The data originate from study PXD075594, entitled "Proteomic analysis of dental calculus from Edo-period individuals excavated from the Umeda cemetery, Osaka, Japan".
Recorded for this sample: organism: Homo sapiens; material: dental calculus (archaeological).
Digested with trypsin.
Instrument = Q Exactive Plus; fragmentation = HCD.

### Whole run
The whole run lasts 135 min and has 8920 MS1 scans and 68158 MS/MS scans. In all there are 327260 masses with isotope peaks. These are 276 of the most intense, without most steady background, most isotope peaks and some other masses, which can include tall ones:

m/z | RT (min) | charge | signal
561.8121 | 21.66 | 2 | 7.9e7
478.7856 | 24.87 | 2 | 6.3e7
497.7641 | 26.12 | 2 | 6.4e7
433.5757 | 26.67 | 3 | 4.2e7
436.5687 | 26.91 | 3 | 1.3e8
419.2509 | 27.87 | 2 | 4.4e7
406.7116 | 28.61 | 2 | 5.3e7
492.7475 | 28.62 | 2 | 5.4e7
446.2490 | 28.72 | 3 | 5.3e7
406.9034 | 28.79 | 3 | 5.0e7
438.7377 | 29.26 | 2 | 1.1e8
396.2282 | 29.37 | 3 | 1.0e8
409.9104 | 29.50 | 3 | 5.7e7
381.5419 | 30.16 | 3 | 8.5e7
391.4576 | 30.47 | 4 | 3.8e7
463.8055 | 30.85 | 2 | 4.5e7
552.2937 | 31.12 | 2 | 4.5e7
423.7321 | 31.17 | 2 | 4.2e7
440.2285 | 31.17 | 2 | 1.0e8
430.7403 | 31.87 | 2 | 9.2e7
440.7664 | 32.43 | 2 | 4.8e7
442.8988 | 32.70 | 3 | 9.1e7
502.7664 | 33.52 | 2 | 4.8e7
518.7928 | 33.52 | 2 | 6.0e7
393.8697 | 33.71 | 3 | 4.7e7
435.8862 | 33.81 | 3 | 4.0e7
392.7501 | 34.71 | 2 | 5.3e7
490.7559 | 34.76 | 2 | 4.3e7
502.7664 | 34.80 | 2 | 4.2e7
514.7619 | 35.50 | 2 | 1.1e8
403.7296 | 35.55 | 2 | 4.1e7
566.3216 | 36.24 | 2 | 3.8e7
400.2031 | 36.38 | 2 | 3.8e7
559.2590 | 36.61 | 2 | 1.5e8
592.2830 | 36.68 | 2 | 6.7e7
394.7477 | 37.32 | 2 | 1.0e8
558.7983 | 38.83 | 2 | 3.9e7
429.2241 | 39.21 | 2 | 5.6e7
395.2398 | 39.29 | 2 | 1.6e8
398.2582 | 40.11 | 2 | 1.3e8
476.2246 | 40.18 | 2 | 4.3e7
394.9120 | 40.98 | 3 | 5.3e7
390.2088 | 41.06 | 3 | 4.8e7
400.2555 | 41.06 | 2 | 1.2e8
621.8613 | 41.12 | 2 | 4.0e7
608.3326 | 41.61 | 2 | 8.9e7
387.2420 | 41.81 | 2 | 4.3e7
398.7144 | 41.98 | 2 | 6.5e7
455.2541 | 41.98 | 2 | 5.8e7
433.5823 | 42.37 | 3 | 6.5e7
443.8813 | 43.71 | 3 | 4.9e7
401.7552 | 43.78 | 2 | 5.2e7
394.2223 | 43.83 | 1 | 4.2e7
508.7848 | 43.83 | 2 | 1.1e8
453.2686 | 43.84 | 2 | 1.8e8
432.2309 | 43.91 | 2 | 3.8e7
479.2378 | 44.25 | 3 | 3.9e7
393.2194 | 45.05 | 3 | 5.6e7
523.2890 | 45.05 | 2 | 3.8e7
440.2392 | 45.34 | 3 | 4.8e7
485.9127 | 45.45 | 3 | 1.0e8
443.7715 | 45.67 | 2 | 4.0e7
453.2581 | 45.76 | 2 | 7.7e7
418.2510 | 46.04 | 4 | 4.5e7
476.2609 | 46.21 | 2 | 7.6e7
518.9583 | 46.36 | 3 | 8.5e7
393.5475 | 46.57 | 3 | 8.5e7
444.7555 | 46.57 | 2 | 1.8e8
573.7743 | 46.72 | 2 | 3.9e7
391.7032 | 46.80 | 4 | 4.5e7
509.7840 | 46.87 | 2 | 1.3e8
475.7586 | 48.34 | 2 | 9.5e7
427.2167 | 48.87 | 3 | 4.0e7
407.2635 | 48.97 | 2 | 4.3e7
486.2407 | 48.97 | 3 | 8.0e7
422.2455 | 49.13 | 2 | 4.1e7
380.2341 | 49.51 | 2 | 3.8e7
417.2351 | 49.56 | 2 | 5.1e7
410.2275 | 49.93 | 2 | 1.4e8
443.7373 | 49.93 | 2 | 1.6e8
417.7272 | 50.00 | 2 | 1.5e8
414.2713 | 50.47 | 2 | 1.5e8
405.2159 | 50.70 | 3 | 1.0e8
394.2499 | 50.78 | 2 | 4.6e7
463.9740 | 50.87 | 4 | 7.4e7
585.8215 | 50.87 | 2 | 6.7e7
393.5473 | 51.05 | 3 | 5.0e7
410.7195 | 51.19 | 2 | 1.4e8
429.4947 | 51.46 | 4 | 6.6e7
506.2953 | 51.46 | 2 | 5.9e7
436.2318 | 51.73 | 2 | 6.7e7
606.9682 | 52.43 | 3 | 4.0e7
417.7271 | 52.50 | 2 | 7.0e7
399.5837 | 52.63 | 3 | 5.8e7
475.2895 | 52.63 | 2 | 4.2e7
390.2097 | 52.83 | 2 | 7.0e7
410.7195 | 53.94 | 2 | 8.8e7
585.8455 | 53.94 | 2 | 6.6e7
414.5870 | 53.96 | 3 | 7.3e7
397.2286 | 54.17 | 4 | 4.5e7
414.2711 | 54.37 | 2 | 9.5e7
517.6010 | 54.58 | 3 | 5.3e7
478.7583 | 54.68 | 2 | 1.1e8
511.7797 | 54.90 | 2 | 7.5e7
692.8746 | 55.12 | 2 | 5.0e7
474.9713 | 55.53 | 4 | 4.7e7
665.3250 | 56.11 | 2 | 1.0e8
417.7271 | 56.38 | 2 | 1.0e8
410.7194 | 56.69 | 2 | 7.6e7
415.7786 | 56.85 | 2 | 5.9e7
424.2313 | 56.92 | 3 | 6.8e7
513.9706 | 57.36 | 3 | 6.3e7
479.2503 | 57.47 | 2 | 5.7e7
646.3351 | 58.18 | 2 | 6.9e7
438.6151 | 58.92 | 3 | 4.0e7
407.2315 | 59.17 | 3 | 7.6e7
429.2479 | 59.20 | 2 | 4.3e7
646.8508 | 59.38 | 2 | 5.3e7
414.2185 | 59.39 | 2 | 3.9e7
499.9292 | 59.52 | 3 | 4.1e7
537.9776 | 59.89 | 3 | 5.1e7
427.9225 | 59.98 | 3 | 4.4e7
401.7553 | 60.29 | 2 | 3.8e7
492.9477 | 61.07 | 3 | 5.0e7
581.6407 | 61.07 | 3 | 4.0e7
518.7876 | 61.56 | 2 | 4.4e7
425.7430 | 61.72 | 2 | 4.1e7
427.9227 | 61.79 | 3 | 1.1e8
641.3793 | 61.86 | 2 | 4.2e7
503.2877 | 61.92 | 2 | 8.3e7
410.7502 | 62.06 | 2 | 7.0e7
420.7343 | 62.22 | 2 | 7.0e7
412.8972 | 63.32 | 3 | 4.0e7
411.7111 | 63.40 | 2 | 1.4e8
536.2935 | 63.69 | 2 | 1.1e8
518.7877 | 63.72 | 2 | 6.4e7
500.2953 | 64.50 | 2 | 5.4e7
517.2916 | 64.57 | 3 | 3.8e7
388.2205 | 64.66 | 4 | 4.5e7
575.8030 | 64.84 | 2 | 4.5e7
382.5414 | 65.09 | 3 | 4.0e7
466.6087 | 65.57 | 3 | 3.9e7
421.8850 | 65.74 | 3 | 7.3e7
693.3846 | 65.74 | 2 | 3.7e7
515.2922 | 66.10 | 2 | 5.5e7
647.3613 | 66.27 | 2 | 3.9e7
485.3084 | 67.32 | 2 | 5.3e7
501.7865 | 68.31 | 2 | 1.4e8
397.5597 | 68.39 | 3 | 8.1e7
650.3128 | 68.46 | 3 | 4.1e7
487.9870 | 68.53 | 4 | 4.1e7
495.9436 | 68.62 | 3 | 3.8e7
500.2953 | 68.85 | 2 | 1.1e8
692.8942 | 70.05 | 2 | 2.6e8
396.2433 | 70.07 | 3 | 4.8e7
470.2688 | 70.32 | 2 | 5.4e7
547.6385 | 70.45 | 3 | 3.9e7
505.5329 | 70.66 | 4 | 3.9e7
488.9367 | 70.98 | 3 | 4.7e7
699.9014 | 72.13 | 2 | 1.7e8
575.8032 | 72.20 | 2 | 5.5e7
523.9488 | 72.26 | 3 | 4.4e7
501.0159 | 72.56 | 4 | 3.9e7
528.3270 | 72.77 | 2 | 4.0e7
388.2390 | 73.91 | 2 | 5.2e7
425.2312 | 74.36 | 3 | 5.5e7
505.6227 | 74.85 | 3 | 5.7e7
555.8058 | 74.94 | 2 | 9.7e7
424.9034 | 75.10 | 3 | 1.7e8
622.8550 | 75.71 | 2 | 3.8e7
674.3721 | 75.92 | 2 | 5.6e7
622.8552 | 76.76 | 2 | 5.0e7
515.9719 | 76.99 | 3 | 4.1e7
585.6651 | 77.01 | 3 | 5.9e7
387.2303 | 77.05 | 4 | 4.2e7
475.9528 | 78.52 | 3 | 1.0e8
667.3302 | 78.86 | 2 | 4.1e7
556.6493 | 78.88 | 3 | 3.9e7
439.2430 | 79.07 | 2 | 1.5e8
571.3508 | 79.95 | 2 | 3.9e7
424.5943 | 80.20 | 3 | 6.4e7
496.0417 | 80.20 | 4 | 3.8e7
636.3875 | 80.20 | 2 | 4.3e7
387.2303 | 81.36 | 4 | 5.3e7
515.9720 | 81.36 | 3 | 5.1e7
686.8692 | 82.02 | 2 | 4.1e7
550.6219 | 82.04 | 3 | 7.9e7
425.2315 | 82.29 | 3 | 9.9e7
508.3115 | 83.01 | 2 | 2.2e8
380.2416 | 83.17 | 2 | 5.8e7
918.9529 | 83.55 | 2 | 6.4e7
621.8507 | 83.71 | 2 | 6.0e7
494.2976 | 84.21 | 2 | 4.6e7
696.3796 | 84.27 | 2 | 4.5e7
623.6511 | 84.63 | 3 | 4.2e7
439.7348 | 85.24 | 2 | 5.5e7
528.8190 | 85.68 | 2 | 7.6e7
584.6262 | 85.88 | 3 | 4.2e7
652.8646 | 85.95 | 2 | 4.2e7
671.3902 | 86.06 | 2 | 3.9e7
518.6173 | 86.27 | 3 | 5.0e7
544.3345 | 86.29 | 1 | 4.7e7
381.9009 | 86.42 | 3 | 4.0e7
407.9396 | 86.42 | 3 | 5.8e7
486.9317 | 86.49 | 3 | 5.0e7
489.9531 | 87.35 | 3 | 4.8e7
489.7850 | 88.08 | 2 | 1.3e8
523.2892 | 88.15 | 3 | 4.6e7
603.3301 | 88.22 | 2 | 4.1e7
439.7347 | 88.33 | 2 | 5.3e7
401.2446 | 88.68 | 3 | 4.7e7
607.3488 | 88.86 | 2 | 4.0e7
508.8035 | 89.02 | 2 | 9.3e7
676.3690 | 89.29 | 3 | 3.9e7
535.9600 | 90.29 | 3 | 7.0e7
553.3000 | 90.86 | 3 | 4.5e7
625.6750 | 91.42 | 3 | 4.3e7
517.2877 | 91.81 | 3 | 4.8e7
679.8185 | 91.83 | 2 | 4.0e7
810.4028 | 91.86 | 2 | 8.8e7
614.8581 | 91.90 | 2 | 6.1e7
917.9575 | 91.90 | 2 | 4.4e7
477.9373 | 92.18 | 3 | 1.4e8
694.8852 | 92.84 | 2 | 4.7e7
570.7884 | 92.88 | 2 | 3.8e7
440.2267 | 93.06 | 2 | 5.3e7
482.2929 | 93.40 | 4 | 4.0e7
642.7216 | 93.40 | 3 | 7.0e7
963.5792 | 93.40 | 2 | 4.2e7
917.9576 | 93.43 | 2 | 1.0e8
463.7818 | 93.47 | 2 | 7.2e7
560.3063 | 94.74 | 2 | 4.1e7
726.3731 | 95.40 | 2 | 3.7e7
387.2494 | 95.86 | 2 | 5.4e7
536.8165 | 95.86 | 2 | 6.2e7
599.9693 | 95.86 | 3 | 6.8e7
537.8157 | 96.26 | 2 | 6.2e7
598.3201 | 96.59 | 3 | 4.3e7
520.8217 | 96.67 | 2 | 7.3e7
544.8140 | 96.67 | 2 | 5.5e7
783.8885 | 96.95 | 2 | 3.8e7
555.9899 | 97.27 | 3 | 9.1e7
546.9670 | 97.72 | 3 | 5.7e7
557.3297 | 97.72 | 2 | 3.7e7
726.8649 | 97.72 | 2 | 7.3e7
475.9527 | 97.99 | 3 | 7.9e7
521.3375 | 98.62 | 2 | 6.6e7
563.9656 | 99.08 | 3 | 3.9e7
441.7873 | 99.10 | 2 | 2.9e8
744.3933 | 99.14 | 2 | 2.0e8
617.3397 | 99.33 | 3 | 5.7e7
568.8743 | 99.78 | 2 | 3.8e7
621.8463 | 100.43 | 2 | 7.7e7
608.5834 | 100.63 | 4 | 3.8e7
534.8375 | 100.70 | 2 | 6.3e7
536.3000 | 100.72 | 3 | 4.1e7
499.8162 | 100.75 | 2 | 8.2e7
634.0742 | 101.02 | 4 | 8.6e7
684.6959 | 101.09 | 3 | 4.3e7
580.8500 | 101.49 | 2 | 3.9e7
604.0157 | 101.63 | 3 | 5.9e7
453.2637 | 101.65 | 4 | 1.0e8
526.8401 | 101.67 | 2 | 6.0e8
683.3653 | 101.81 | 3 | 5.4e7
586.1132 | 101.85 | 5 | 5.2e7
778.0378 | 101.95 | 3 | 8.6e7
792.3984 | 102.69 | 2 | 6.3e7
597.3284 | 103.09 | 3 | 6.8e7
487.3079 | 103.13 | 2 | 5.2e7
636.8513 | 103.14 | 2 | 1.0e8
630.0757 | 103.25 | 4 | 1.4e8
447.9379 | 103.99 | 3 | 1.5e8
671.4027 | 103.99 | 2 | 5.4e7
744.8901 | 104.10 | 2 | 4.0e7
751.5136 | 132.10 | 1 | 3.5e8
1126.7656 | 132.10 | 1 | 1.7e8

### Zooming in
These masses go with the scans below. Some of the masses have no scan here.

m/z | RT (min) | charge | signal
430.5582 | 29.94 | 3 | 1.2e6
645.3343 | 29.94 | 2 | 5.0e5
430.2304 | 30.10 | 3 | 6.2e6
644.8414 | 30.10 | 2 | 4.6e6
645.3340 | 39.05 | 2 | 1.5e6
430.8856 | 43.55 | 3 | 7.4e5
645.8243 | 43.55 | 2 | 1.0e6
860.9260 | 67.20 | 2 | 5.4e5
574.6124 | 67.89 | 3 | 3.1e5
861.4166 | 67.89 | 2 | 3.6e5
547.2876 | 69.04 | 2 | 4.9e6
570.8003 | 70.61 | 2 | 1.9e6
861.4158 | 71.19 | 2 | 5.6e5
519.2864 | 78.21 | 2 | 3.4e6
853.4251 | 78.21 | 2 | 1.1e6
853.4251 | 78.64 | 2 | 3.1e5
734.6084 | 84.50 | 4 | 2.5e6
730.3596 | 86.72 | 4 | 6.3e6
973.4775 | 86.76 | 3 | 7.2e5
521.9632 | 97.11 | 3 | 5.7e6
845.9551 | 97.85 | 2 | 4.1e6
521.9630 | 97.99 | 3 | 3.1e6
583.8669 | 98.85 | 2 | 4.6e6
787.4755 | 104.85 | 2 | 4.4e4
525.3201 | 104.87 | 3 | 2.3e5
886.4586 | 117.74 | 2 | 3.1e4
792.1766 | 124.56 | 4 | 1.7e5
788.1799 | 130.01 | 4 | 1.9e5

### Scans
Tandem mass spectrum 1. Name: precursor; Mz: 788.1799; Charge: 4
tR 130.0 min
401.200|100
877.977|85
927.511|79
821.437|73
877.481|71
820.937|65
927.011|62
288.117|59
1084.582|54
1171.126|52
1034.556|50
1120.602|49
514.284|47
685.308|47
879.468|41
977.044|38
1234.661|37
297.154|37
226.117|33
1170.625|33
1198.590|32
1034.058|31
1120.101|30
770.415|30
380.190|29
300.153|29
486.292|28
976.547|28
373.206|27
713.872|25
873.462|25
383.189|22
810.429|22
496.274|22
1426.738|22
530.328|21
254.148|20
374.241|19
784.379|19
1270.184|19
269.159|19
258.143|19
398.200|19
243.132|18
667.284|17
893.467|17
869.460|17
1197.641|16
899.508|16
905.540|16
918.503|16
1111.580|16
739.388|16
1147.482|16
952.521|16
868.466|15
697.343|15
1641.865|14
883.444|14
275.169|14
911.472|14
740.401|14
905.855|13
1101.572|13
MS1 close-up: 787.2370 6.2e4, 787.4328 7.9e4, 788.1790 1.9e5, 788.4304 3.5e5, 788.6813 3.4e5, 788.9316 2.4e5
Ranking:
#1 LTGEIPAGATATDVVLTITEMLREHGVVQK: 0.99
Ions assigned: 275.169: y2 +QK; 374.241: y3 +V; 530.328: y5 +GV; 952.521: y8 +REH; 1426.738: y12; 713.872: y12(2+); 770.415: y13(2+) +I; 820.937: y14(2+) +T; 877.481: y15(2+) +L; 927.011: y16(2+) +V; 976.547: y17(2+) +V; 1034.058: y18(2+) +D; 1084.582: y19(2+) +T; 1120.101: y20(2+) +A; 1170.625: y21(2+) +T; 1234.661: y23(2+) +GA; 879.468: y25(3+) +PA; 401.200: b4; 514.284: b5 +I; 739.388: b8 +PAG; 810.429: b9 +A; 911.472: b10 +T; 1198.590: b13 +ATD; 258.143: y2-NH3; 868.466: y15-H2O(2+); 918.503: y16-NH3(2+); 1111.580: y20-NH3(2+); 1197.641: y22-NH3(2+); 254.148: b3-H2O; 383.189: b4-H2O; 496.274: b5-H2O; 893.467: b10-H2O; 373.206: a4; 486.292: a5; 226.117: int. PAG; 243.132: int. EI; 288.117: int. TGE; 297.154: int. PAGA; 300.153: int. GEI; 398.200: int. PAGAT; 821.437: y14(2+) isotope; 877.977: y15(2+) isotope; 927.511: y16(2+) isotope; 977.044: y17(2+) isotope; 1034.556: y18(2+) isotope; 1120.602: y20(2+) isotope; 1171.126: y21(2+) isotope

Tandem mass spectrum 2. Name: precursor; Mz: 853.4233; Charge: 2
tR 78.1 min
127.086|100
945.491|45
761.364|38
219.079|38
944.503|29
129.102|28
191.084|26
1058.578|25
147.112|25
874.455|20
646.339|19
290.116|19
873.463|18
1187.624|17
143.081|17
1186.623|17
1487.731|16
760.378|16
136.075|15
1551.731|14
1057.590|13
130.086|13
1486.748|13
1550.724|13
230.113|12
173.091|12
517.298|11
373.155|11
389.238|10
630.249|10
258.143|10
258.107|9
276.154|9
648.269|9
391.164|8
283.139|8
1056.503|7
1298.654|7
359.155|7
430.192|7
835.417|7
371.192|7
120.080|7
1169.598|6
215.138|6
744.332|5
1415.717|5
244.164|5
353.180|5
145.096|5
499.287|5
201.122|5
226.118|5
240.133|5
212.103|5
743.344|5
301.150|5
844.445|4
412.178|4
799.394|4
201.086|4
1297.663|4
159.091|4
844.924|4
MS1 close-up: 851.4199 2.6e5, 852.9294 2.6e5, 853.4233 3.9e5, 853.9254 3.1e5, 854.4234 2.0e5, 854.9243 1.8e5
Ranking:
#1 SMATQEIALNEQLEK at M+1: 0.55
#2 SMATQEIALN(+0.98)EQLEK: 0.30
Ions assigned for the leading candidate: 147.112: y1 +K; 276.154: y2 +E; 389.238: y3 +L; 517.298: y4 +Q; 646.339: y5 +E; 760.378: y6 +N; 873.463: y7 +L; 944.503: y8 +A; 1057.590: y9 +I; 1186.623: y10 +E; 1415.717: y12 +TQ; 1486.748: y13 +A; 219.079: b2 +SM; 290.116: b3 +A; 391.164: b4 +T; 648.269: b6 +QE; 129.102: y1-H2O; 130.086: y1-NH3; 258.143: y2-H2O; 499.287: y4-H2O; 1169.598: y10-NH3; 1297.663: y11-NH3; 373.155: b4-H2O; 630.249: b6-H2O; 743.344: b7-H2O; 191.084: a2; 145.096: int. AT-CO; 173.091: int. AT; 212.103: int. TQ-H2O; 230.113: int. TQ; 258.107: int. QE; 283.139: int. ATQ-H2O; 301.150: int. ATQ; 353.180: int. QEI-H2O; 359.155: int. TQE; 371.192: int. QEI; 430.192: int. ATQE; 1187.624: y10 isotope

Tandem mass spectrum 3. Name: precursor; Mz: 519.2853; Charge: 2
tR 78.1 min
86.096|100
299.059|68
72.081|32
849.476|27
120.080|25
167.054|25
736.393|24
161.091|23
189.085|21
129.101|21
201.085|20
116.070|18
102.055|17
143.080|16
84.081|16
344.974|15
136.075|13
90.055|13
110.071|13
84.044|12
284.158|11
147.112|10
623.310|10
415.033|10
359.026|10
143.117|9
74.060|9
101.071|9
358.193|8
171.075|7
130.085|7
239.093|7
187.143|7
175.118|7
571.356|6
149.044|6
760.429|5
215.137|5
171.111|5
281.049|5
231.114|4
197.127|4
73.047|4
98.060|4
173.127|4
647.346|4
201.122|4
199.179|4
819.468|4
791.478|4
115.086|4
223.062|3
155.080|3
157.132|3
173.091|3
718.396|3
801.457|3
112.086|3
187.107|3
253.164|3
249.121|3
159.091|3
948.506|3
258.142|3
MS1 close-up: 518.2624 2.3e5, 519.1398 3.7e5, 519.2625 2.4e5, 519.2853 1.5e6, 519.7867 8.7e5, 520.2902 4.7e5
Ranking:
#1 STLLRFTEA: 0.99
Ions assigned: 90.055: y1 +A; 623.310: y5; 736.393: y6 +L; 849.476: y7 +L; 189.085: b2 +ST; 571.356: b5 +LLR; 819.468: b7 +FT; 948.506: b8 +E; 201.085: y2-H2O; 171.075: b2-H2O; 284.158: b3-H2O; 801.457: b7-H2O; 161.091: a2; 74.060: imm(T); 84.044: imm(E-H2O); 86.096: imm(L/I); 102.055: imm(E); 112.086: imm(R-NH3); 120.080: imm(F)

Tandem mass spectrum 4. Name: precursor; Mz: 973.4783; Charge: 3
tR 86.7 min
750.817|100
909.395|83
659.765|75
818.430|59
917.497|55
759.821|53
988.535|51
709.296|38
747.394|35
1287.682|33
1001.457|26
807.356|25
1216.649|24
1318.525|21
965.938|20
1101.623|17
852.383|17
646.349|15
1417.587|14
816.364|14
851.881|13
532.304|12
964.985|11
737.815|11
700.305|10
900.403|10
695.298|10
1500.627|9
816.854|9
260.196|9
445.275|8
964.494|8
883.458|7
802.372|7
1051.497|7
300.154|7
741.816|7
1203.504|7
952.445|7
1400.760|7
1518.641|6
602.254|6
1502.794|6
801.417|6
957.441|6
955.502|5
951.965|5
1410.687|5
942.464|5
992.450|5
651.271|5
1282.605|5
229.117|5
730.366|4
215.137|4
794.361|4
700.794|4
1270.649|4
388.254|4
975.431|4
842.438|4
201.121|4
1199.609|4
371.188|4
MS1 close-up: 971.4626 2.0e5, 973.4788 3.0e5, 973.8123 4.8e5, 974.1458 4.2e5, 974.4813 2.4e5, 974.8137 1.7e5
Ranking:
#1 SMTSHRSGETEDVTIADLAVATNSGQIK: 0.99
Ions assigned: 260.196: y2 +IK; 388.254: y3 +Q; 445.275: y4 +G; 532.304: y5 +S; 646.349: y6 +N; 747.394: y7 +T; 818.430: y8 +A; 917.497: y9 +V; 988.535: y10 +A; 1101.623: y11 +L; 1216.649: y12 +D; 1287.682: y13 +A; 1400.760: y14 +I; 700.305: b6; 1203.504: b11; 602.254: b11(2+); 1318.525: b12 +D; 659.765: b12(2+); 1417.587: b13 +V; 709.296: b13(2+); 1518.641: b14 +T; 759.821: b14(2+); 816.364: b15(2+) +I; 851.881: b16(2+) +A; 909.395: b17(2+) +D; 965.938: b18(2+) +L; 1001.457: b19(2+) +A; 730.366: y7-NH3; 1199.609: y12-NH3; 1270.649: y13-NH3; 964.494: y19-H2O(2+); 964.985: y19-NH3(2+); 700.794: b13-NH3(2+); 1500.627: b14-H2O; 750.817: b14-H2O(2+); 807.356: b15-H2O(2+); 900.403: b17-H2O(2+); 992.450: b19-H2O(2+); 201.121: int. VT; 215.137: int. TI; 229.117: int. DL; 300.154: int. IAD; 371.188: int. ADLA; 852.383: b16(2+) isotope

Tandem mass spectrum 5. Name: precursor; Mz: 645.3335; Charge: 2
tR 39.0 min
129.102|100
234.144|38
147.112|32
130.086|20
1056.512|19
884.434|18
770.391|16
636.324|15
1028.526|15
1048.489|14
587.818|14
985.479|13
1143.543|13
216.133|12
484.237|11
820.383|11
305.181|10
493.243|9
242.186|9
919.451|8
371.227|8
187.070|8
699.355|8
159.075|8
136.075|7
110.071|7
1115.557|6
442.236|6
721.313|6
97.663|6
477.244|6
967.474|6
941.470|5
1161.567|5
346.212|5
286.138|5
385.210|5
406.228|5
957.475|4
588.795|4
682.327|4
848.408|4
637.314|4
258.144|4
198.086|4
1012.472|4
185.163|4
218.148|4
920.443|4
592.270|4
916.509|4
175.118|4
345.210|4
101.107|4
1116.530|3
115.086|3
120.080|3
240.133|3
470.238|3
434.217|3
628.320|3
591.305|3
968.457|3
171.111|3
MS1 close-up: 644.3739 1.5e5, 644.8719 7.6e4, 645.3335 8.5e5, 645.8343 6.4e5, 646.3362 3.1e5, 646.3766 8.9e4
Ranking:
#1 N(+0.98)AVRWAANTASK: 0.99
Ions assigned: 147.112: y1 +K; 234.144: y2 +S; 305.181: y3 +A; 406.228: y4 +T; 591.305: y6 +AN; 587.818: y11(2+); 187.070: b2 +N(+0.98)A; 286.138: b3 +V; 442.236: b4 +R; 628.320: b5 +W; 699.355: b6 +A; 770.391: b7 +A; 884.434: b8 +N; 985.479: b9 +T; 493.243: b9(2+); 1056.512: b10 +A; 1143.543: b11 +S; 129.102: y1-H2O; 130.086: y1-NH3; 216.133: y2-H2O; 682.327: b6-NH3; 967.474: b9-H2O; 968.457: b9-NH3; 484.237: b9-H2O(2+); 159.075: a2; 258.144: a3; 1028.526: a10; 1115.557: a11; 636.324: parent-H2O(2+); 171.111: int. AV; 101.107: imm(K)

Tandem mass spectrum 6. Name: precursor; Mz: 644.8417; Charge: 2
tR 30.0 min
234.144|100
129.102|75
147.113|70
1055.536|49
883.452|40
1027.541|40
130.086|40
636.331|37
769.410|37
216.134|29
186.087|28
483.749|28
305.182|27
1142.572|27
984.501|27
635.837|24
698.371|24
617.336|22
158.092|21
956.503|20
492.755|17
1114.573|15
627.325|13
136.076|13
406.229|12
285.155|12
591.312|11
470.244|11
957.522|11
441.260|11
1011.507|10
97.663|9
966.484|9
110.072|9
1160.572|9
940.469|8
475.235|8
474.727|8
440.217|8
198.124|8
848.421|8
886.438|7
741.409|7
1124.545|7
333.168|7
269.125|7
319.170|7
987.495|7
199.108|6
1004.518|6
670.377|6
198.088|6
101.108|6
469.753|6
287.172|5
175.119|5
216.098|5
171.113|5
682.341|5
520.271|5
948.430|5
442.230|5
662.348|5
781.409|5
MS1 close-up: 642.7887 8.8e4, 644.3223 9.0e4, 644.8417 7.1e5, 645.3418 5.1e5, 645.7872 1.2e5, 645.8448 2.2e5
Relative to scan 5, the neutral mass is about 0.98 Da lighter. The peaks in common include that scan's y1, y2, y3, y4 and y6. Shifted by that mass: that scan's b2 to 186.087, b3 to 285.155, b4 to 441.260, b6 to 698.371, b7 to 769.410.
Ranking:
#1 NAVRWAANTASK: 0.99
Ions assigned: 147.113: y1 +K; 234.144: y2 +S; 305.182: y3 +A; 406.229: y4 +T; 520.271: y5 +N; 591.312: y6 +A; 662.348: y7 +A; 848.421: y8 +W; 1004.518: y9 +R; 186.087: b2 +NA; 285.155: b3 +V; 441.260: b4 +R; 698.371: b6 +WA; 769.410: b7 +A; 883.452: b8 +N; 442.230: b8(2+); 984.501: b9 +T; 492.755: b9(2+); 1055.536: b10 +A; 1142.572: b11 +S; 129.102: y1-H2O; 130.086: y1-NH3; 216.134: y2-H2O; 287.172: y3-H2O; 987.495: y9-NH3; 966.484: b9-H2O; 483.749: b9-H2O(2+); 1124.545: b11-H2O; 158.092: a2; 670.377: a6; 741.409: a7; 956.503: a9; 1027.541: a10; 1114.573: a11; 635.837: parent-H2O(2+); 636.331: parent-NH3(2+); 171.113: int. AV; 198.088: int. NT-H2O; 216.098: int. NT; 101.108: imm(K)

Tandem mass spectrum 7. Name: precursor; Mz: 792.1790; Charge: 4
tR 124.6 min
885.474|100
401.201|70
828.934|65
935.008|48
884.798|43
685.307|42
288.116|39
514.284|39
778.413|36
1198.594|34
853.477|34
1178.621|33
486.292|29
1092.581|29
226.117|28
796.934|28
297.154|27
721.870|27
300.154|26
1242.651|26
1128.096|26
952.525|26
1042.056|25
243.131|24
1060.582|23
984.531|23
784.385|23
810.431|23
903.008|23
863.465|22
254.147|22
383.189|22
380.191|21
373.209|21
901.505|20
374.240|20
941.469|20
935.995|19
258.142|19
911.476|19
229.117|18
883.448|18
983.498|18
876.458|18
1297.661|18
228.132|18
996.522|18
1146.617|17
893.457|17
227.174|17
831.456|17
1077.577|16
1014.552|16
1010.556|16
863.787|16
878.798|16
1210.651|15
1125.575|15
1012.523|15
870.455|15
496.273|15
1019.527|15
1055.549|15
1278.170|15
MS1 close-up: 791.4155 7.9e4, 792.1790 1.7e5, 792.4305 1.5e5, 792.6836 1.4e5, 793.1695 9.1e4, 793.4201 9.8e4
Compared with scan 1, this peptide measures about 16.00 Da heavier. Shared peaks include that scan's b4, b5, b9, b10, b13, y3 and y8. Moved by the same mass, divided by the ion's charge: that scan's y12(2+) to 721.870, y13(2+) to 778.413, y14(2+) to 828.934, y15(2+) to 885.474, y16(2+) to 935.008.
Ranking:
#1 LTGEIPAGATATDVVLTITEM(+15.99)LREHGVVQK: 0.99
Ions assigned: 374.240: y3 +VQK; 952.525: y8; 721.870: y12(2+); 778.413: y13(2+) +I; 828.934: y14(2+) +T; 885.474: y15(2+) +L; 935.008: y16(2+) +V; 1042.056: y18(2+) +DV; 1092.581: y19(2+) +T; 1128.096: y20(2+) +A; 1178.621: y21(2+) +T; 1242.651: y23(2+) +GA; 1278.170: y24(2+) +A; 884.798: y25(3+) +P; 401.201: b4; 514.284: b5 +I; 810.431: b9; 911.476: b10 +T; 1198.594: b13 +ATD; 1297.661: b14 +V; 258.142: y2-NH3; 796.934: y14-CH4SO(2+); 853.477: y15-CH4SO(2+); 903.008: y16-CH4SO(2+); 1060.582: y19-CH4SO(2+); 1146.617: y21-CH4SO(2+); 1210.651: y23-CH4SO(2+); 254.147: b3-H2O; 383.189: b4-H2O; 496.273: b5-H2O; 893.457: b10-H2O; 373.209: a4; 486.292: a5; 226.117: int. PAG; 228.132: int. VQ; 243.131: int. EI; 288.116: int. TGE; 297.154: int. PAGA; 300.154: int. GEI

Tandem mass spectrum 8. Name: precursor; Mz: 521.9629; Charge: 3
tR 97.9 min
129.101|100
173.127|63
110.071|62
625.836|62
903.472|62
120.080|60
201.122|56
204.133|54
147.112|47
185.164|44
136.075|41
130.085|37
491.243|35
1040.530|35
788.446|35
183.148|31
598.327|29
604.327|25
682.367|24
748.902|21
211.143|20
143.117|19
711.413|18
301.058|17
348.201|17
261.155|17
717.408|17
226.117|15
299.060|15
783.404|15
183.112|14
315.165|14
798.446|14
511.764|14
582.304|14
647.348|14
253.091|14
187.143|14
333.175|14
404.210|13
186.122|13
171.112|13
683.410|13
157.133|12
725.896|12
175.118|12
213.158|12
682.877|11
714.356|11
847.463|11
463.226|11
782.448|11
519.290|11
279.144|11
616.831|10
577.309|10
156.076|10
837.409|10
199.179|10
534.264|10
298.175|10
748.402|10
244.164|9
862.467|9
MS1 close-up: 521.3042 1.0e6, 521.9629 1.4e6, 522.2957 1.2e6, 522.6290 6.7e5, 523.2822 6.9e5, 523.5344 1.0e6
Ranking:
#1 LSLPIHDAILSAEGK: 0.99
Ions assigned: 147.112: y1 +K; 204.133: y2 +G; 333.175: y3 +E; 404.210: y4 +A; 491.243: y5 +S; 604.327: y6 +L; 717.408: y7 +I; 788.446: y8 +A; 903.472: y9 +D; 1040.530: y10 +H; 577.309: y11(2+) +I; 625.836: y12(2+) +P; 725.896: y14(2+) +SL; 201.122: b2 +LS; 847.463: b8; 129.101: y1-H2O; 130.085: y1-NH3; 186.122: y2-H2O; 315.165: y3-H2O; 511.764: y10-H2O(2+); 616.831: y12-H2O(2+); 183.112: b2-H2O; 173.127: a2; 183.148: int. LP-CO; 211.143: int. LP; 253.091: int. HD; 298.175: int. SLP; 348.201: int. PIH; 463.226: int. PIHD; 534.264: int. PIHDA; 647.348: int. PIHDAI; 110.071: imm(H)
Likely also present: DRVGLGLATYFAGPK (3+, m/z 522.29): 244.164: y2; 519.290: y5; 598.327: b6; 711.413: b7; 782.448: b8; 783.404: y7

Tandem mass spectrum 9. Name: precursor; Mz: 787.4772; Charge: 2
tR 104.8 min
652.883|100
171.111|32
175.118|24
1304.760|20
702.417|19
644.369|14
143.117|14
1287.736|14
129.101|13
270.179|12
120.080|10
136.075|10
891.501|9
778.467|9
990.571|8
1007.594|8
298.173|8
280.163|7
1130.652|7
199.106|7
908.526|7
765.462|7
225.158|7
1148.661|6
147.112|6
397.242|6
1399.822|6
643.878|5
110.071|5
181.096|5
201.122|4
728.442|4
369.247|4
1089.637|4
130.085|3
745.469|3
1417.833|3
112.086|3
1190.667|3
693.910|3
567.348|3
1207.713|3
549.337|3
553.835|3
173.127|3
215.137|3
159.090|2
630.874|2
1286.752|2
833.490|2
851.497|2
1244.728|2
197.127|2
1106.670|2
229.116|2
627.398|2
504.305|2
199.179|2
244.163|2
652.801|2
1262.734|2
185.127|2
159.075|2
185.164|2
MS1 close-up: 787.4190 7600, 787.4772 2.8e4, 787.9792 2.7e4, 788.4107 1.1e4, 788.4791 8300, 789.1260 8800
Ranking:
#1 GIVPTVVYTSLLRR: 0.99
Ions assigned: 175.118: y1 +R; 745.469: y6; 908.526: y7 +Y; 1007.594: y8 +V; 504.305: y8(2+); 1106.670: y9 +V; 553.835: y9(2+); 1207.713: y10 +T; 1304.760: y11 +P; 652.883: y11(2+); 702.417: y12(2+) +V; 171.111: b2 +GI; 270.179: b3 +V; 567.348: b6 +PTV; 1130.652: b11; 1399.822: b13 +LR; 627.398: y5-NH3; 728.442: y6-NH3; 891.501: y7-NH3; 990.571: y8-NH3; 1089.637: y9-NH3; 1190.667: y10-NH3; 1286.752: y11-H2O; 1287.736: y11-NH3; 643.878: y11-H2O(2+); 644.369: y11-NH3(2+); 693.910: y12-NH3(2+); 549.337: b6-H2O; 143.117: a2; 778.467: parent-H2O(2+); 173.127: int. TV-CO; 181.096: int. PT-H2O; 197.127: int. VP; 199.106: int. PT; 201.122: int. TV; 280.163: int. VPT-H2O; 298.173: int. VPT; 397.242: int. VPTV; 112.086: imm(R-NH3); 136.075: imm(Y)

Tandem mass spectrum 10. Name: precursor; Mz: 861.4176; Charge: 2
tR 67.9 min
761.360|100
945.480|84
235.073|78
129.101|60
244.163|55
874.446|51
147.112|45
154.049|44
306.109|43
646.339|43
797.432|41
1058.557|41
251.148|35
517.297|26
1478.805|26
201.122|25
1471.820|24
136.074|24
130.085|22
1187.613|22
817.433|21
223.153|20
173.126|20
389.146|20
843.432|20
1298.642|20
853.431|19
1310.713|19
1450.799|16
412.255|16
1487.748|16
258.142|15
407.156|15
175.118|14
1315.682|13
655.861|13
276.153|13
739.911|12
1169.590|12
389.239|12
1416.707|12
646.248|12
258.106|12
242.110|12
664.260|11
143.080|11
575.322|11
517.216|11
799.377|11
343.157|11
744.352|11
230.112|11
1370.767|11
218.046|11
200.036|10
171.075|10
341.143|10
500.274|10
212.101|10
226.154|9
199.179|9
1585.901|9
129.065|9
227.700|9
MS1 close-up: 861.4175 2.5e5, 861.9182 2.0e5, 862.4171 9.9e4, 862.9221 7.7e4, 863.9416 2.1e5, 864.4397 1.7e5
Ranking:
#1 SM(+15.99)ATQEIALN(+0.98)EQLEK: 0.99
Ions assigned: 147.112: y1 +K; 276.153: y2 +E; 389.239: y3 +L; 517.297: y4 +Q; 646.339: y5 +E; 761.360: y6 +N(+0.98); 874.446: y7 +L; 945.480: y8 +A; 1058.557: y9 +I; 1187.613: y10 +E; 1315.682: y11 +Q; 1416.707: y12 +T; 1487.748: y13 +A; 235.073: b2 +SM(+15.99); 306.109: b3 +A; 407.156: b4 +T; 664.260: b6 +QE; 129.101: y1-H2O; 130.085: y1-NH3; 258.142: y2-H2O; 500.274: y4-NH3; 1169.590: y10-H2O; 1298.642: y11-NH3; 171.075: b2-CH4SO; 242.110: b3-CH4SO; 343.157: b4-CH4SO; 389.146: b4-H2O; 646.248: b6-H2O; 212.101: int. TQ-H2O; 230.112: int. TQ; 258.106: int. QE

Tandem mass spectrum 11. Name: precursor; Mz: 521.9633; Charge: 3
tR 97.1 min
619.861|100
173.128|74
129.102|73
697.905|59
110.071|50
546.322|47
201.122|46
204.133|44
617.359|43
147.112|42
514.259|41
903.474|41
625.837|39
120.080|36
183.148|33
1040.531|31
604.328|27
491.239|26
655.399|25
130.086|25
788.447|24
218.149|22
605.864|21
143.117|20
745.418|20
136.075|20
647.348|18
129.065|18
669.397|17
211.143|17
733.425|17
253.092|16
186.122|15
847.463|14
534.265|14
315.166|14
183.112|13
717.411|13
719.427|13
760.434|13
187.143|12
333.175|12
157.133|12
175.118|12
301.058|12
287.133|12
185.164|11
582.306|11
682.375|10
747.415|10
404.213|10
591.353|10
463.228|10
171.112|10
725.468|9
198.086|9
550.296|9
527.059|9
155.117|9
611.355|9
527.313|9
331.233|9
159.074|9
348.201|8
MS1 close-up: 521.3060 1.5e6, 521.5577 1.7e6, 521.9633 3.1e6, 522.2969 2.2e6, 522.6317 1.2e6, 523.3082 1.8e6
The same precursor as scan 8. Shared peaks include scan 8's y4, y5, y6, y7, y8, y9, y10 and y12(2+).
Ranking:
#1 LSLPIHDAILSAEGK: 0.99
Ions assigned: 147.112: y1 +K; 204.133: y2 +G; 333.175: y3 +E; 404.213: y4 +A; 491.239: y5 +S; 604.328: y6 +L; 717.411: y7 +I; 788.447: y8 +A; 903.474: y9 +D; 1040.531: y10 +H; 625.837: y12(2+) +PI; 682.375: y13(2+) +L; 201.122: b2 +LS; 847.463: b8; 129.102: y1-H2O; 130.086: y1-NH3; 186.122: y2-H2O; 315.166: y3-H2O; 183.112: b2-H2O; 173.128: a2; 348.201: int. PIH; 463.228: int. PIHD; 534.265: int. PIHDA; 647.348: int. PIHDAI; 110.071: imm(H)
Likely also present: RIEDVRIVLSGVGAAGSAIAK (4+, m/z 521.31): 218.149: y2; 331.233: y3; 514.259: b4; 546.322: y6; 617.359: y7; 745.418: y9

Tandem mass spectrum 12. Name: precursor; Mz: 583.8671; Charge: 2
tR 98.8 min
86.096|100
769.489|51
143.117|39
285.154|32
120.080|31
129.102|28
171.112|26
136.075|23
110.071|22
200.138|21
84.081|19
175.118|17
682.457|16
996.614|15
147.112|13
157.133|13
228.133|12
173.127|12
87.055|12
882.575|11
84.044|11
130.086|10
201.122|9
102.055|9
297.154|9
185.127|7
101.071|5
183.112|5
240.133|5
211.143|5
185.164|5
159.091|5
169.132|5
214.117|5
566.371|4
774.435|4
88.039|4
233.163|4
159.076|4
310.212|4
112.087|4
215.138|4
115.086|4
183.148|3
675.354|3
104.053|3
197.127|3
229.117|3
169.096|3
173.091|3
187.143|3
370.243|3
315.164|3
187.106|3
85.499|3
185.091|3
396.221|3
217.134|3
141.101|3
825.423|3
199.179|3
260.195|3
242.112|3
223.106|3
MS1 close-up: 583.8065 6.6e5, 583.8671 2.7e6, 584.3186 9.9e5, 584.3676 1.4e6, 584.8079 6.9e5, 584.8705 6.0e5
Ranking:
#1 AVNLSVPLVVR: 0.98
Ions assigned: 175.118: y1 +R; 682.457: y6; 769.489: y7 +S; 882.575: y8 +L; 996.614: y9 +N; 171.112: b2 +AV; 285.154: b3 +N; 143.117: a2; 169.096: int. SV-H2O; 169.132: int. VP-CO; 173.127: int. LS-CO; 183.112: int. LS-H2O; 183.148: int. PL-CO; 187.106: int. SV; 197.127: int. VP; 200.138: int. NL-CO; 201.122: int. LS; 211.143: int. PL; 214.117: int. VN; 228.133: int. NL; 297.154: int. NLS-H2O; 310.212: int. VPL; 315.164: int. NLS; 86.096: imm(L/I); 87.055: imm(N); 112.087: imm(R-NH3)

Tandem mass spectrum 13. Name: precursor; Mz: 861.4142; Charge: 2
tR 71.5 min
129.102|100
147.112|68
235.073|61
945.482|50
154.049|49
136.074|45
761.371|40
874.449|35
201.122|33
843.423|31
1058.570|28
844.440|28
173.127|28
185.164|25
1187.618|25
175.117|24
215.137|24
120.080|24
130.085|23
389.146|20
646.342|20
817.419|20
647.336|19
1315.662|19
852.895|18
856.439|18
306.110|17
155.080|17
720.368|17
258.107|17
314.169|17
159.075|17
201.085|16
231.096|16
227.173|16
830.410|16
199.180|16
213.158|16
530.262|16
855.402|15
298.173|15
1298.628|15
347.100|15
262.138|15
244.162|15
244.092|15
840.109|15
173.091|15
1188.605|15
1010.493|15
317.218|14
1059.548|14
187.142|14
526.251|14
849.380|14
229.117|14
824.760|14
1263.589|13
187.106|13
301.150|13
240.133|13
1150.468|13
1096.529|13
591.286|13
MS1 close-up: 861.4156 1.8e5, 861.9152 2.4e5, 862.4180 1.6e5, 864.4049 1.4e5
The same precursor as scan 10, but 4 min later. Shared peaks include scan 10's y1, y5, y6, y7, y8, y9, y10 and y11.
Ranking:
#1 SM(+15.99)ATQEIALN(+0.98)EQLEK: 0.95
Ions assigned: 147.112: y1 +K; 646.342: y5; 761.371: y6 +N(+0.98); 874.449: y7 +L; 945.482: y8 +A; 1058.570: y9 +I; 1187.618: y10 +E; 1315.662: y11 +Q; 235.073: b2 +SM(+15.99); 306.110: b3 +A; 129.102: y1-H2O; 130.085: y1-NH3; 856.439: y7-H2O; 1298.628: y11-NH3; 389.146: b4-H2O; 852.895: parent-NH3(2+); 301.150: int. ATQ; 314.169: int. EIA

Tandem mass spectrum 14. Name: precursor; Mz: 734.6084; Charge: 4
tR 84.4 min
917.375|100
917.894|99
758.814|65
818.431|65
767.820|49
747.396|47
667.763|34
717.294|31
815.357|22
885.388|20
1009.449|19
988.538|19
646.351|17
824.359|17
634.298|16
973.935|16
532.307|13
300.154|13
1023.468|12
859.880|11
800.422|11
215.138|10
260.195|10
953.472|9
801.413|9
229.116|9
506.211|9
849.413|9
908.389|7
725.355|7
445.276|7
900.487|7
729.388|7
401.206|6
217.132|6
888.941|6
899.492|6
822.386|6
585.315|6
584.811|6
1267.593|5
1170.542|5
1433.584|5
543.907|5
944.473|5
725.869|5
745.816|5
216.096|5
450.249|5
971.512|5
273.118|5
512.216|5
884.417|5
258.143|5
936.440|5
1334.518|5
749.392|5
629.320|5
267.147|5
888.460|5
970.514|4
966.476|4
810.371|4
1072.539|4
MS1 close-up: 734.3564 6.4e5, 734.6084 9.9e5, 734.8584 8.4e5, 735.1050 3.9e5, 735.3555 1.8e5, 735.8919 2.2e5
Ranking:
#1 SM(+15.99)TSHRSGETEDVTIADLAVATNSGQIK at M+1: 0.90
Ions assigned: 260.195: y2 +IK; 445.276: y4 +GQ; 532.307: y5 +S; 646.351: y6 +N; 747.396: y7 +T; 818.431: y8 +A; 988.538: y10 +AV; 1334.518: b12; 667.763: b12(2+); 1433.584: b13 +V; 717.294: b13(2+); 767.820: b14(2+) +T; 512.216: b14(3+); 824.359: b15(2+) +I; 859.880: b16(2+) +A; 973.935: b18(2+) +DL; 1009.449: b19(2+) +A; 258.143: y5-NH3(2+); 629.320: y6-NH3; 729.388: y7-H2O; 800.422: y8-H2O; 401.206: y8-NH3(2+); 899.492: y9-H2O; 450.249: y9-H2O(2+); 971.512: y10-NH3; 758.814: b14-H2O(2+); 815.357: b15-H2O(2+); 908.389: b17-H2O(2+); 215.138: int. TI; 216.096: int. TN; 229.116: int. DL; 273.118: int. SGQ; 300.154: int. IAD

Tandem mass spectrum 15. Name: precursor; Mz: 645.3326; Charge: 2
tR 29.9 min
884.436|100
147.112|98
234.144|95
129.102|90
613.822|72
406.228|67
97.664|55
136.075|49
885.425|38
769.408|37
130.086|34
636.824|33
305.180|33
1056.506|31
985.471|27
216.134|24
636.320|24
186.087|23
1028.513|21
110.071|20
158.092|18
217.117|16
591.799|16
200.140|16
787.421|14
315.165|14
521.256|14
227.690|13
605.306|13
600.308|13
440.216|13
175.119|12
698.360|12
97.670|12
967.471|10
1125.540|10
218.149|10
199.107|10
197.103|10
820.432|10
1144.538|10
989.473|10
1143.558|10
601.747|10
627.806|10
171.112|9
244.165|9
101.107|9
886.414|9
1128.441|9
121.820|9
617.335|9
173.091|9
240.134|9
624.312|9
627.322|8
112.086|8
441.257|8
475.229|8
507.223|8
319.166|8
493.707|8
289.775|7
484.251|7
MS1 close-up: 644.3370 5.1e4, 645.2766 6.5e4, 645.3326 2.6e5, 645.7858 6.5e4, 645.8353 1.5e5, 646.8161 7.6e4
Same precursor as scan 5, but 9 min earlier. A modification may sit on another residue here, which would move the fragments between the two sites. Recurring here: scan 5's b8, b9, b10, b11, y1, y2, y3 and y4.
Ranking:
#1 NAVRWAAN(+0.98)TASK: 0.99
Ions assigned: 147.112: y1 +K; 234.144: y2 +S; 305.180: y3 +A; 406.228: y4 +T; 521.256: y5 +N(+0.98); 186.087: b2 +NA; 441.257: b4 +VR; 698.360: b6 +WA; 769.408: b7 +A; 884.436: b8 +N(+0.98); 985.471: b9 +T; 1056.506: b10 +A; 1143.558: b11 +S; 129.102: y1-H2O; 130.086: y1-NH3; 216.134: y2-H2O; 217.117: y2-NH3; 967.471: b9-H2O; 1125.540: b11-H2O; 158.092: a2; 636.320: parent-H2O(2+); 636.824: parent-NH3(2+); 171.112: int. AV; 173.091: int. TA; 101.107: imm(K); 112.086: imm(R-NH3)

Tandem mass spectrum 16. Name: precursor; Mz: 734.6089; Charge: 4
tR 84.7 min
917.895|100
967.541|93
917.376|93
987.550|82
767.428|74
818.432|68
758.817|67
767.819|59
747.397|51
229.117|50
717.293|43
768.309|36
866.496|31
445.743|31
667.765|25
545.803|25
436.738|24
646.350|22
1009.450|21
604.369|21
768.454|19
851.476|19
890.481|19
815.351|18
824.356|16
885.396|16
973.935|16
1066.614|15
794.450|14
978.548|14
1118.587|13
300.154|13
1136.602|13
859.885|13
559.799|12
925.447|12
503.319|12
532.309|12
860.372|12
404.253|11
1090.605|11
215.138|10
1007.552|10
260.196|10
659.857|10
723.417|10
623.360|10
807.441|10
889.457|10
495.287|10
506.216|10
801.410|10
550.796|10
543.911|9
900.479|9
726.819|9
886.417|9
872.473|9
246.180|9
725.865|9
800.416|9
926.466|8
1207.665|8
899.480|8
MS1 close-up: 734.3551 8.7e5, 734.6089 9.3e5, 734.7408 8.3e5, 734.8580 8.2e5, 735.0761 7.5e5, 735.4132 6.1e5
Ranking:
#1 SM(+15.99)TSHRSGETEDVTIADLAVATNSGQIK at M+1: 0.90
Ions assigned: 260.196: y2 +IK; 532.309: y5 +SGQ; 646.350: y6 +N; 747.397: y7 +T; 818.432: y8 +A; 860.372: b8; 667.765: b12(2+); 717.293: b13(2+) +V; 767.819: b14(2+) +T; 824.356: b15(2+) +I; 859.885: b16(2+) +A; 973.935: b18(2+) +DL; 1009.450: b19(2+) +A; 800.416: y8-H2O; 801.410: y8-NH3; 899.480: y9-H2O; 900.479: y9-NH3; 758.817: b14-H2O(2+); 815.351: b15-H2O(2+); 300.154: int. IAD

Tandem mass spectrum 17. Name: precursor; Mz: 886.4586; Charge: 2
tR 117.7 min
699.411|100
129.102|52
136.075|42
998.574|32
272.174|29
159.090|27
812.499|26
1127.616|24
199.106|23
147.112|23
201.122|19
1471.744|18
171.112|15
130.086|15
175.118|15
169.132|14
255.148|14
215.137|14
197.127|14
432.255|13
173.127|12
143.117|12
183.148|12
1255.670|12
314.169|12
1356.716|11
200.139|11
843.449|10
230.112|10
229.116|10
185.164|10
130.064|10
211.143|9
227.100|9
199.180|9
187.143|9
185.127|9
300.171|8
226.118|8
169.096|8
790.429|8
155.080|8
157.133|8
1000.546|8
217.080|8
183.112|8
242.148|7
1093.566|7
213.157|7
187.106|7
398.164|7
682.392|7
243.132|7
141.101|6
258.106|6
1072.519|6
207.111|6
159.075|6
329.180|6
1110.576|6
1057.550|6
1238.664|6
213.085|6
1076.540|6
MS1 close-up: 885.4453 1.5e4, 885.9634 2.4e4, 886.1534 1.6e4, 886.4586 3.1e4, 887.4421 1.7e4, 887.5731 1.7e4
Ranking:
#1 WLDTQEWLPGIGLSR at M+1: 0.90
Ions assigned: 175.118: y1 +R; 432.255: y4 +GLS; 699.411: y7 +PGI; 812.499: y8 +L; 998.574: y9 +W; 1127.616: y10 +E; 1255.670: y11 +Q; 1356.716: y12 +T; 1471.744: y13 +D; 300.171: b2 +WL; 1072.519: b8; 682.392: y7-NH3; 1110.576: y10-NH3; 1238.664: y11-NH3; 272.174: a2; 159.090: imm(W)

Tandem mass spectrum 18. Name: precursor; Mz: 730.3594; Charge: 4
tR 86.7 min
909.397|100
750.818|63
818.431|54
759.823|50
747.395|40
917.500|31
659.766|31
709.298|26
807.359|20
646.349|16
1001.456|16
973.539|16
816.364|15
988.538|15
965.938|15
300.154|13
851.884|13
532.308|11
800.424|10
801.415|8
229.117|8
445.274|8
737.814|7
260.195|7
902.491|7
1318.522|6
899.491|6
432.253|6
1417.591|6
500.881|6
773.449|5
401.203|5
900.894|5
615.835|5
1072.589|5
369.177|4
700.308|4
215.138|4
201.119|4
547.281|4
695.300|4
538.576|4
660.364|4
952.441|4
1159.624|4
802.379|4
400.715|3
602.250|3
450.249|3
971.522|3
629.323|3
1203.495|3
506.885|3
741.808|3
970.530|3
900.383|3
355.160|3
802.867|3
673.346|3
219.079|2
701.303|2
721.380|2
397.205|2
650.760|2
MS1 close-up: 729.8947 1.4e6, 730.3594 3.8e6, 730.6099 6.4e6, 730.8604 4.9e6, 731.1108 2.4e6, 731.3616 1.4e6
Same neutral mass as scan 4, at another charge and at about the same time. Recurring here: that scan's y2, y4, y5, y6, y7, y8, y9 and y10.
Ranking:
#1 SMTSHRSGETEDVTIADLAVATNSGQIK: 0.99
Ions assigned: 260.195: y2 +IK; 445.274: y4 +GQ; 532.308: y5 +S; 646.349: y6 +N; 747.395: y7 +T; 818.431: y8 +A; 917.500: y9 +V; 988.538: y10 +A; 219.079: b2 +SM; 700.308: b6; 1203.495: b11; 602.250: b11(2+); 1318.522: b12 +D; 659.766: b12(2+); 1417.591: b13 +V; 709.298: b13(2+); 759.823: b14(2+) +T; 506.885: b14(3+); 816.364: b15(2+) +I; 851.884: b16(2+) +A; 909.397: b17(2+) +D; 965.938: b18(2+) +L; 1001.456: b19(2+) +A; 629.323: y6-NH3; 800.424: y8-H2O; 400.715: y8-H2O(2+); 401.203: y8-NH3(2+); 899.491: y9-H2O; 450.249: y9-H2O(2+); 970.530: y10-H2O; 650.760: b12-H2O(2+); 750.818: b14-H2O(2+); 807.359: b15-H2O(2+); 900.383: b17-H2O(2+); 215.138: int. TI
Likely also present: IDASVAELLDERK (2+, m/z 729.89): 229.117: b2; 300.154: b3; 432.253: y3; 547.281: y4; 660.364: y5; 773.449: y6; 902.491: y7; 1072.589: y9; 1159.624: y10

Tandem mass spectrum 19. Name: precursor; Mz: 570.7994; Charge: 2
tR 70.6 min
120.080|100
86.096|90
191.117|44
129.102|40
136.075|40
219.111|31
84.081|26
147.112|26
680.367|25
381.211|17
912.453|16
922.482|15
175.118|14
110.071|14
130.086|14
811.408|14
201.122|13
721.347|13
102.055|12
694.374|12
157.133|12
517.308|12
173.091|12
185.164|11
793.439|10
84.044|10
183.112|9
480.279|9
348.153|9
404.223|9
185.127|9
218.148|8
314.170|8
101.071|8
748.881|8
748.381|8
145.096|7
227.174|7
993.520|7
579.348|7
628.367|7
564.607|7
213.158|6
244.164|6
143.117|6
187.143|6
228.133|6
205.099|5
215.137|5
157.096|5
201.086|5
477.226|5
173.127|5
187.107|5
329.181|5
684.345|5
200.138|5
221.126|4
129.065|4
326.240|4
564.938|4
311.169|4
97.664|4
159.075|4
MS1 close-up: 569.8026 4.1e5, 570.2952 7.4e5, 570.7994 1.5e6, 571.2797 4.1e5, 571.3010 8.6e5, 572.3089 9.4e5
Ranking:
#1 FAEVDVVYAK: 0.99
Ions assigned: 147.112: y1 +K; 218.148: y2 +A; 381.211: y3 +Y; 480.279: y4 +V; 579.348: y5 +V; 694.374: y6 +D; 793.439: y7 +V; 922.482: y8 +E; 993.520: y9 +A; 219.111: b2 +FA; 348.153: b3 +E; 129.102: y1-H2O; 130.086: y1-NH3; 200.138: y2-H2O; 201.122: y2-NH3; 191.117: a2; 173.091: int. AE-CO; 201.086: int. AE; 314.170: int. VDV; 84.044: imm(E-H2O); 84.081: imm(K-NH3); 102.055: imm(E); 120.080: imm(F); 136.075: imm(Y)

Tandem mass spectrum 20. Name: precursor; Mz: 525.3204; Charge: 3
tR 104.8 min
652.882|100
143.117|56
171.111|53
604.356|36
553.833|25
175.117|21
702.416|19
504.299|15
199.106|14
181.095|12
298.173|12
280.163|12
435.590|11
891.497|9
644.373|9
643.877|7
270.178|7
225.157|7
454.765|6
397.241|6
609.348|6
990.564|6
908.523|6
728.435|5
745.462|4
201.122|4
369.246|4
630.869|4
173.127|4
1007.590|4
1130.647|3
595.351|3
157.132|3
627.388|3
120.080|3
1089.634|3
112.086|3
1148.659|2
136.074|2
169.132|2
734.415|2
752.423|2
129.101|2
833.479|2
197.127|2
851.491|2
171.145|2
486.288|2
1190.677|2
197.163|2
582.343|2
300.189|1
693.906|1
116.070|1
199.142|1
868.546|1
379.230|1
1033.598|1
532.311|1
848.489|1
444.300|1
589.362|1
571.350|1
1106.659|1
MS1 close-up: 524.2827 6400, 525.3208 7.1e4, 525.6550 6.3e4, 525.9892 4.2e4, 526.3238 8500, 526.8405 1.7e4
Same neutral mass as scan 9, at another charge and at about the same time. Shared peaks include that scan's y6, y7, y8, y8(2+), y9, y9(2+), y11(2+) and y12(2+).
Ranking:
#1 GIVPTVVYTSLLRR: 0.99
Ions assigned: 175.117: y1 +R; 444.300: y3 +LR; 745.462: y6 +TSL; 908.523: y7 +Y; 454.765: y7(2+); 1007.590: y8 +V; 504.299: y8(2+); 1106.659: y9 +V; 553.833: y9(2+); 604.356: y10(2+) +T; 652.882: y11(2+) +P; 435.590: y11(3+); 702.416: y12(2+) +V; 171.111: b2 +GI; 270.178: b3 +V; 627.388: y5-NH3; 728.435: y6-NH3; 891.497: y7-NH3; 990.564: y8-NH3; 1089.634: y9-NH3; 1190.677: y10-NH3; 595.351: y10-H2O(2+); 643.877: y11-H2O(2+); 644.373: y11-NH3(2+); 693.906: y12-NH3(2+); 143.117: a2; 169.132: int. VP-CO; 173.127: int. TV-CO; 181.095: int. PT-H2O; 197.127: int. VP; 199.106: int. PT; 199.142: int. VV; 201.122: int. TV; 280.163: int. VPT-H2O; 298.173: int. VPT; 300.189: int. TVV; 397.241: int. VPTV; 112.086: imm(R-NH3); 136.074: imm(Y)

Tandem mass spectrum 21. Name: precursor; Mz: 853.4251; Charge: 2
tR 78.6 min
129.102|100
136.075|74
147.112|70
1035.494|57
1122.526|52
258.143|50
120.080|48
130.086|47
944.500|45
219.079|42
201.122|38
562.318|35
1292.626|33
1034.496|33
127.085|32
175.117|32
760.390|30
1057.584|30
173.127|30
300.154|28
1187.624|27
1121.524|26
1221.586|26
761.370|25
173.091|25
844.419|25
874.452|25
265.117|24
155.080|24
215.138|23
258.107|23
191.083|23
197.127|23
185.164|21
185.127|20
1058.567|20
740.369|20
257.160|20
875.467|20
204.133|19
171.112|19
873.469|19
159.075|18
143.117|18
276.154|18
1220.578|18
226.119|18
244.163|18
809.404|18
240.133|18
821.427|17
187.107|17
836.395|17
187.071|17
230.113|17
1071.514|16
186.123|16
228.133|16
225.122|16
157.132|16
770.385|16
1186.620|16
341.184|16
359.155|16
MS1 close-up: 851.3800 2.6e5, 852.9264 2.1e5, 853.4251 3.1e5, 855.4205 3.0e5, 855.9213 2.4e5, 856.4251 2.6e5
Ranking:
#1 SMATQEIALNEQLEK at M+1: 0.95
Ions assigned: 147.112: y1 +K; 276.154: y2 +E; 873.469: y7; 944.500: y8 +A; 1057.584: y9 +I; 1186.620: y10 +E; 809.404: y14(2+); 219.079: b2 +SM; 129.102: y1-H2O; 130.086: y1-NH3; 258.143: y2-H2O; 191.083: a2; 359.155: int. TQE; 1187.624: y10 isotope

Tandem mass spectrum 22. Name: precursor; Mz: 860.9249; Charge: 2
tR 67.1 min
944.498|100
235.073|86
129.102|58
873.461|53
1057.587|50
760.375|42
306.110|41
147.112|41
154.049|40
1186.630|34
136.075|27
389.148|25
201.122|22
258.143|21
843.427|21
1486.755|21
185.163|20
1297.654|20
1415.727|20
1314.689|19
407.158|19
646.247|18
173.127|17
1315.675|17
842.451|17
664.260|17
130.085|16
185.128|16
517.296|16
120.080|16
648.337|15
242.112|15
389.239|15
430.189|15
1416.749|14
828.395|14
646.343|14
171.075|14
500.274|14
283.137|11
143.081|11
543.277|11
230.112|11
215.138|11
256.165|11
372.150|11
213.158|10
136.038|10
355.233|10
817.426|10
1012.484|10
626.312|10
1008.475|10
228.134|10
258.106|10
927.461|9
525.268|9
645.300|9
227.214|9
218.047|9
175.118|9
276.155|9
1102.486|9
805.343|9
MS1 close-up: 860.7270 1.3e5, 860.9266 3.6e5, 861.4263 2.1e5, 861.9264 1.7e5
Relative to scan 13, this peptide measures about 0.98 Da lighter. Shared peaks include that scan's b2, b3, y1 and y5. Shifted by that mass: that scan's y6 to 760.375, y7 to 873.461, y8 to 944.498, y9 to 1057.587, y10 to 1186.630.
Ranking:
#1 SM(+15.99)ATQEIALNEQLEK: 0.99
Ions assigned: 147.112: y1 +K; 276.155: y2 +E; 389.239: y3 +L; 517.296: y4 +Q; 646.343: y5 +E; 760.375: y6 +N; 873.461: y7 +L; 944.498: y8 +A; 1057.587: y9 +I; 1186.630: y10 +E; 1314.689: y11 +Q; 1415.727: y12 +T; 1486.755: y13 +A; 235.073: b2 +SM(+15.99); 306.110: b3 +A; 407.158: b4 +T; 664.260: b6 +QE; 129.102: y1-H2O; 130.085: y1-NH3; 258.143: y2-H2O; 500.274: y4-NH3; 927.461: y8-NH3; 1297.654: y11-NH3; 171.075: b2-CH4SO; 242.112: b3-CH4SO; 389.148: b4-H2O; 646.247: b6-H2O; 185.128: int. IA; 228.134: int. LN; 230.112: int. TQ; 258.106: int. QE; 372.150: int. NEQ; 430.189: int. ATQE

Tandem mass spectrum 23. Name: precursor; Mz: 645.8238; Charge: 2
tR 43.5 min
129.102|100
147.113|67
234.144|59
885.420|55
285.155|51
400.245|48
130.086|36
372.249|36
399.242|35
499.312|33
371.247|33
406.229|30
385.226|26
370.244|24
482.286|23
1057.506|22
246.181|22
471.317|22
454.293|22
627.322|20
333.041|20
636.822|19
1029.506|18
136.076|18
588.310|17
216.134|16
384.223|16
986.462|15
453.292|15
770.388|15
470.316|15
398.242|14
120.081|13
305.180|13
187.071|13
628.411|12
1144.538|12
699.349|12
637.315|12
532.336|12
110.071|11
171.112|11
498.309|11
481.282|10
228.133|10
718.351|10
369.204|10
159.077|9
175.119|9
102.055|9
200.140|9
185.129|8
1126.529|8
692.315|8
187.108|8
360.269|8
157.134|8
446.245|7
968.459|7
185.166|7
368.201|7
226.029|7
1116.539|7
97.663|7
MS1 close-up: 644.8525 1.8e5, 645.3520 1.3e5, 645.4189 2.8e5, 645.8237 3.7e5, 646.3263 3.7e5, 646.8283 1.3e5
Relative to scan 5, this peptide measures about 0.98 Da heavier. The peaks in common include scan 5's b2, b6, b7, y1, y2, y3 and y4. Shifted by that mass, divided by the ion's charge: that scan's b8 to 885.420, b9 to 986.462, b10 to 1057.506, b11 to 1144.538, y11(2+) to 588.310.
Ranking:
#1 N(+0.98)AVRWAAN(+0.98)TASK: 0.99
Ions assigned: 147.113: y1 +K; 234.144: y2 +S; 305.180: y3 +A; 406.229: y4 +T; 588.310: y11(2+); 187.071: b2 +N(+0.98)A; 699.349: b6; 770.388: b7 +A; 885.420: b8 +N(+0.98); 986.462: b9 +T; 1057.506: b10 +A; 1144.538: b11 +S; 129.102: y1-H2O; 130.086: y1-NH3; 216.134: y2-H2O; 968.459: b9-H2O; 1126.529: b11-H2O; 159.077: a2; 1029.506: a10; 1116.539: a11; 636.822: parent-H2O(2+); 637.315: parent-NH3(2+)

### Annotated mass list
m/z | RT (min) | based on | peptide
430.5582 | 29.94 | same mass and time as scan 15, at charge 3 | NAVRWAAN(+0.98)TASK
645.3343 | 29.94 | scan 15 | NAVRWAAN(+0.98)TASK
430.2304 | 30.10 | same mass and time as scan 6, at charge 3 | NAVRWAANTASK
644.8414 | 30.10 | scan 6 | NAVRWAANTASK
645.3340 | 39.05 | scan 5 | N(+0.98)AVRWAANTASK
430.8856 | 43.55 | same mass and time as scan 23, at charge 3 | N(+0.98)AVRWAAN(+0.98)TASK
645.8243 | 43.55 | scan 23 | N(+0.98)AVRWAAN(+0.98)TASK
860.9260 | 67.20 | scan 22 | SM(+15.99)ATQEIALNEQLEK
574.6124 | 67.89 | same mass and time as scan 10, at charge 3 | SM(+15.99)ATQEIALN(+0.98)EQLEK
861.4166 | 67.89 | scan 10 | SM(+15.99)ATQEIALN(+0.98)EQLEK
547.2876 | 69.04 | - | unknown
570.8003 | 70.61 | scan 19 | FAEVDVVYAK
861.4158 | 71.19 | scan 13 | SM(+15.99)ATQEIALN(+0.98)EQLEK
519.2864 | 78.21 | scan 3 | STLLRFTEA
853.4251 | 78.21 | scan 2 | SMATQEIALNEQLEK at M+1 (uncertain)
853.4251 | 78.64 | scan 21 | SMATQEIALNEQLEK at M+1
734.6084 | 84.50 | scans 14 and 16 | SM(+15.99)TSHRSGETEDVTIADLAVATNSGQIK at M+1
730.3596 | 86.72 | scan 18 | SMTSHRSGETEDVTIADLAVATNSGQIK
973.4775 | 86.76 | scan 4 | SMTSHRSGETEDVTIADLAVATNSGQIK
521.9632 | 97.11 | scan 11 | LSLPIHDAILSAEGK
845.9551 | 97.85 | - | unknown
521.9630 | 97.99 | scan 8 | LSLPIHDAILSAEGK
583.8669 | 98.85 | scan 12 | AVNLSVPLVVR
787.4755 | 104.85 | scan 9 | GIVPTVVYTSLLRR
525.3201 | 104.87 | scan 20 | GIVPTVVYTSLLRR
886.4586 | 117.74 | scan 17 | WLDTQEWLPGIGLSR at M+1
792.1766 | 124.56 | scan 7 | LTGEIPAGATATDVVLTITEM(+15.99)LREHGVVQK
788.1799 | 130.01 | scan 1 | LTGEIPAGATATDVVLTITEMLREHGVVQK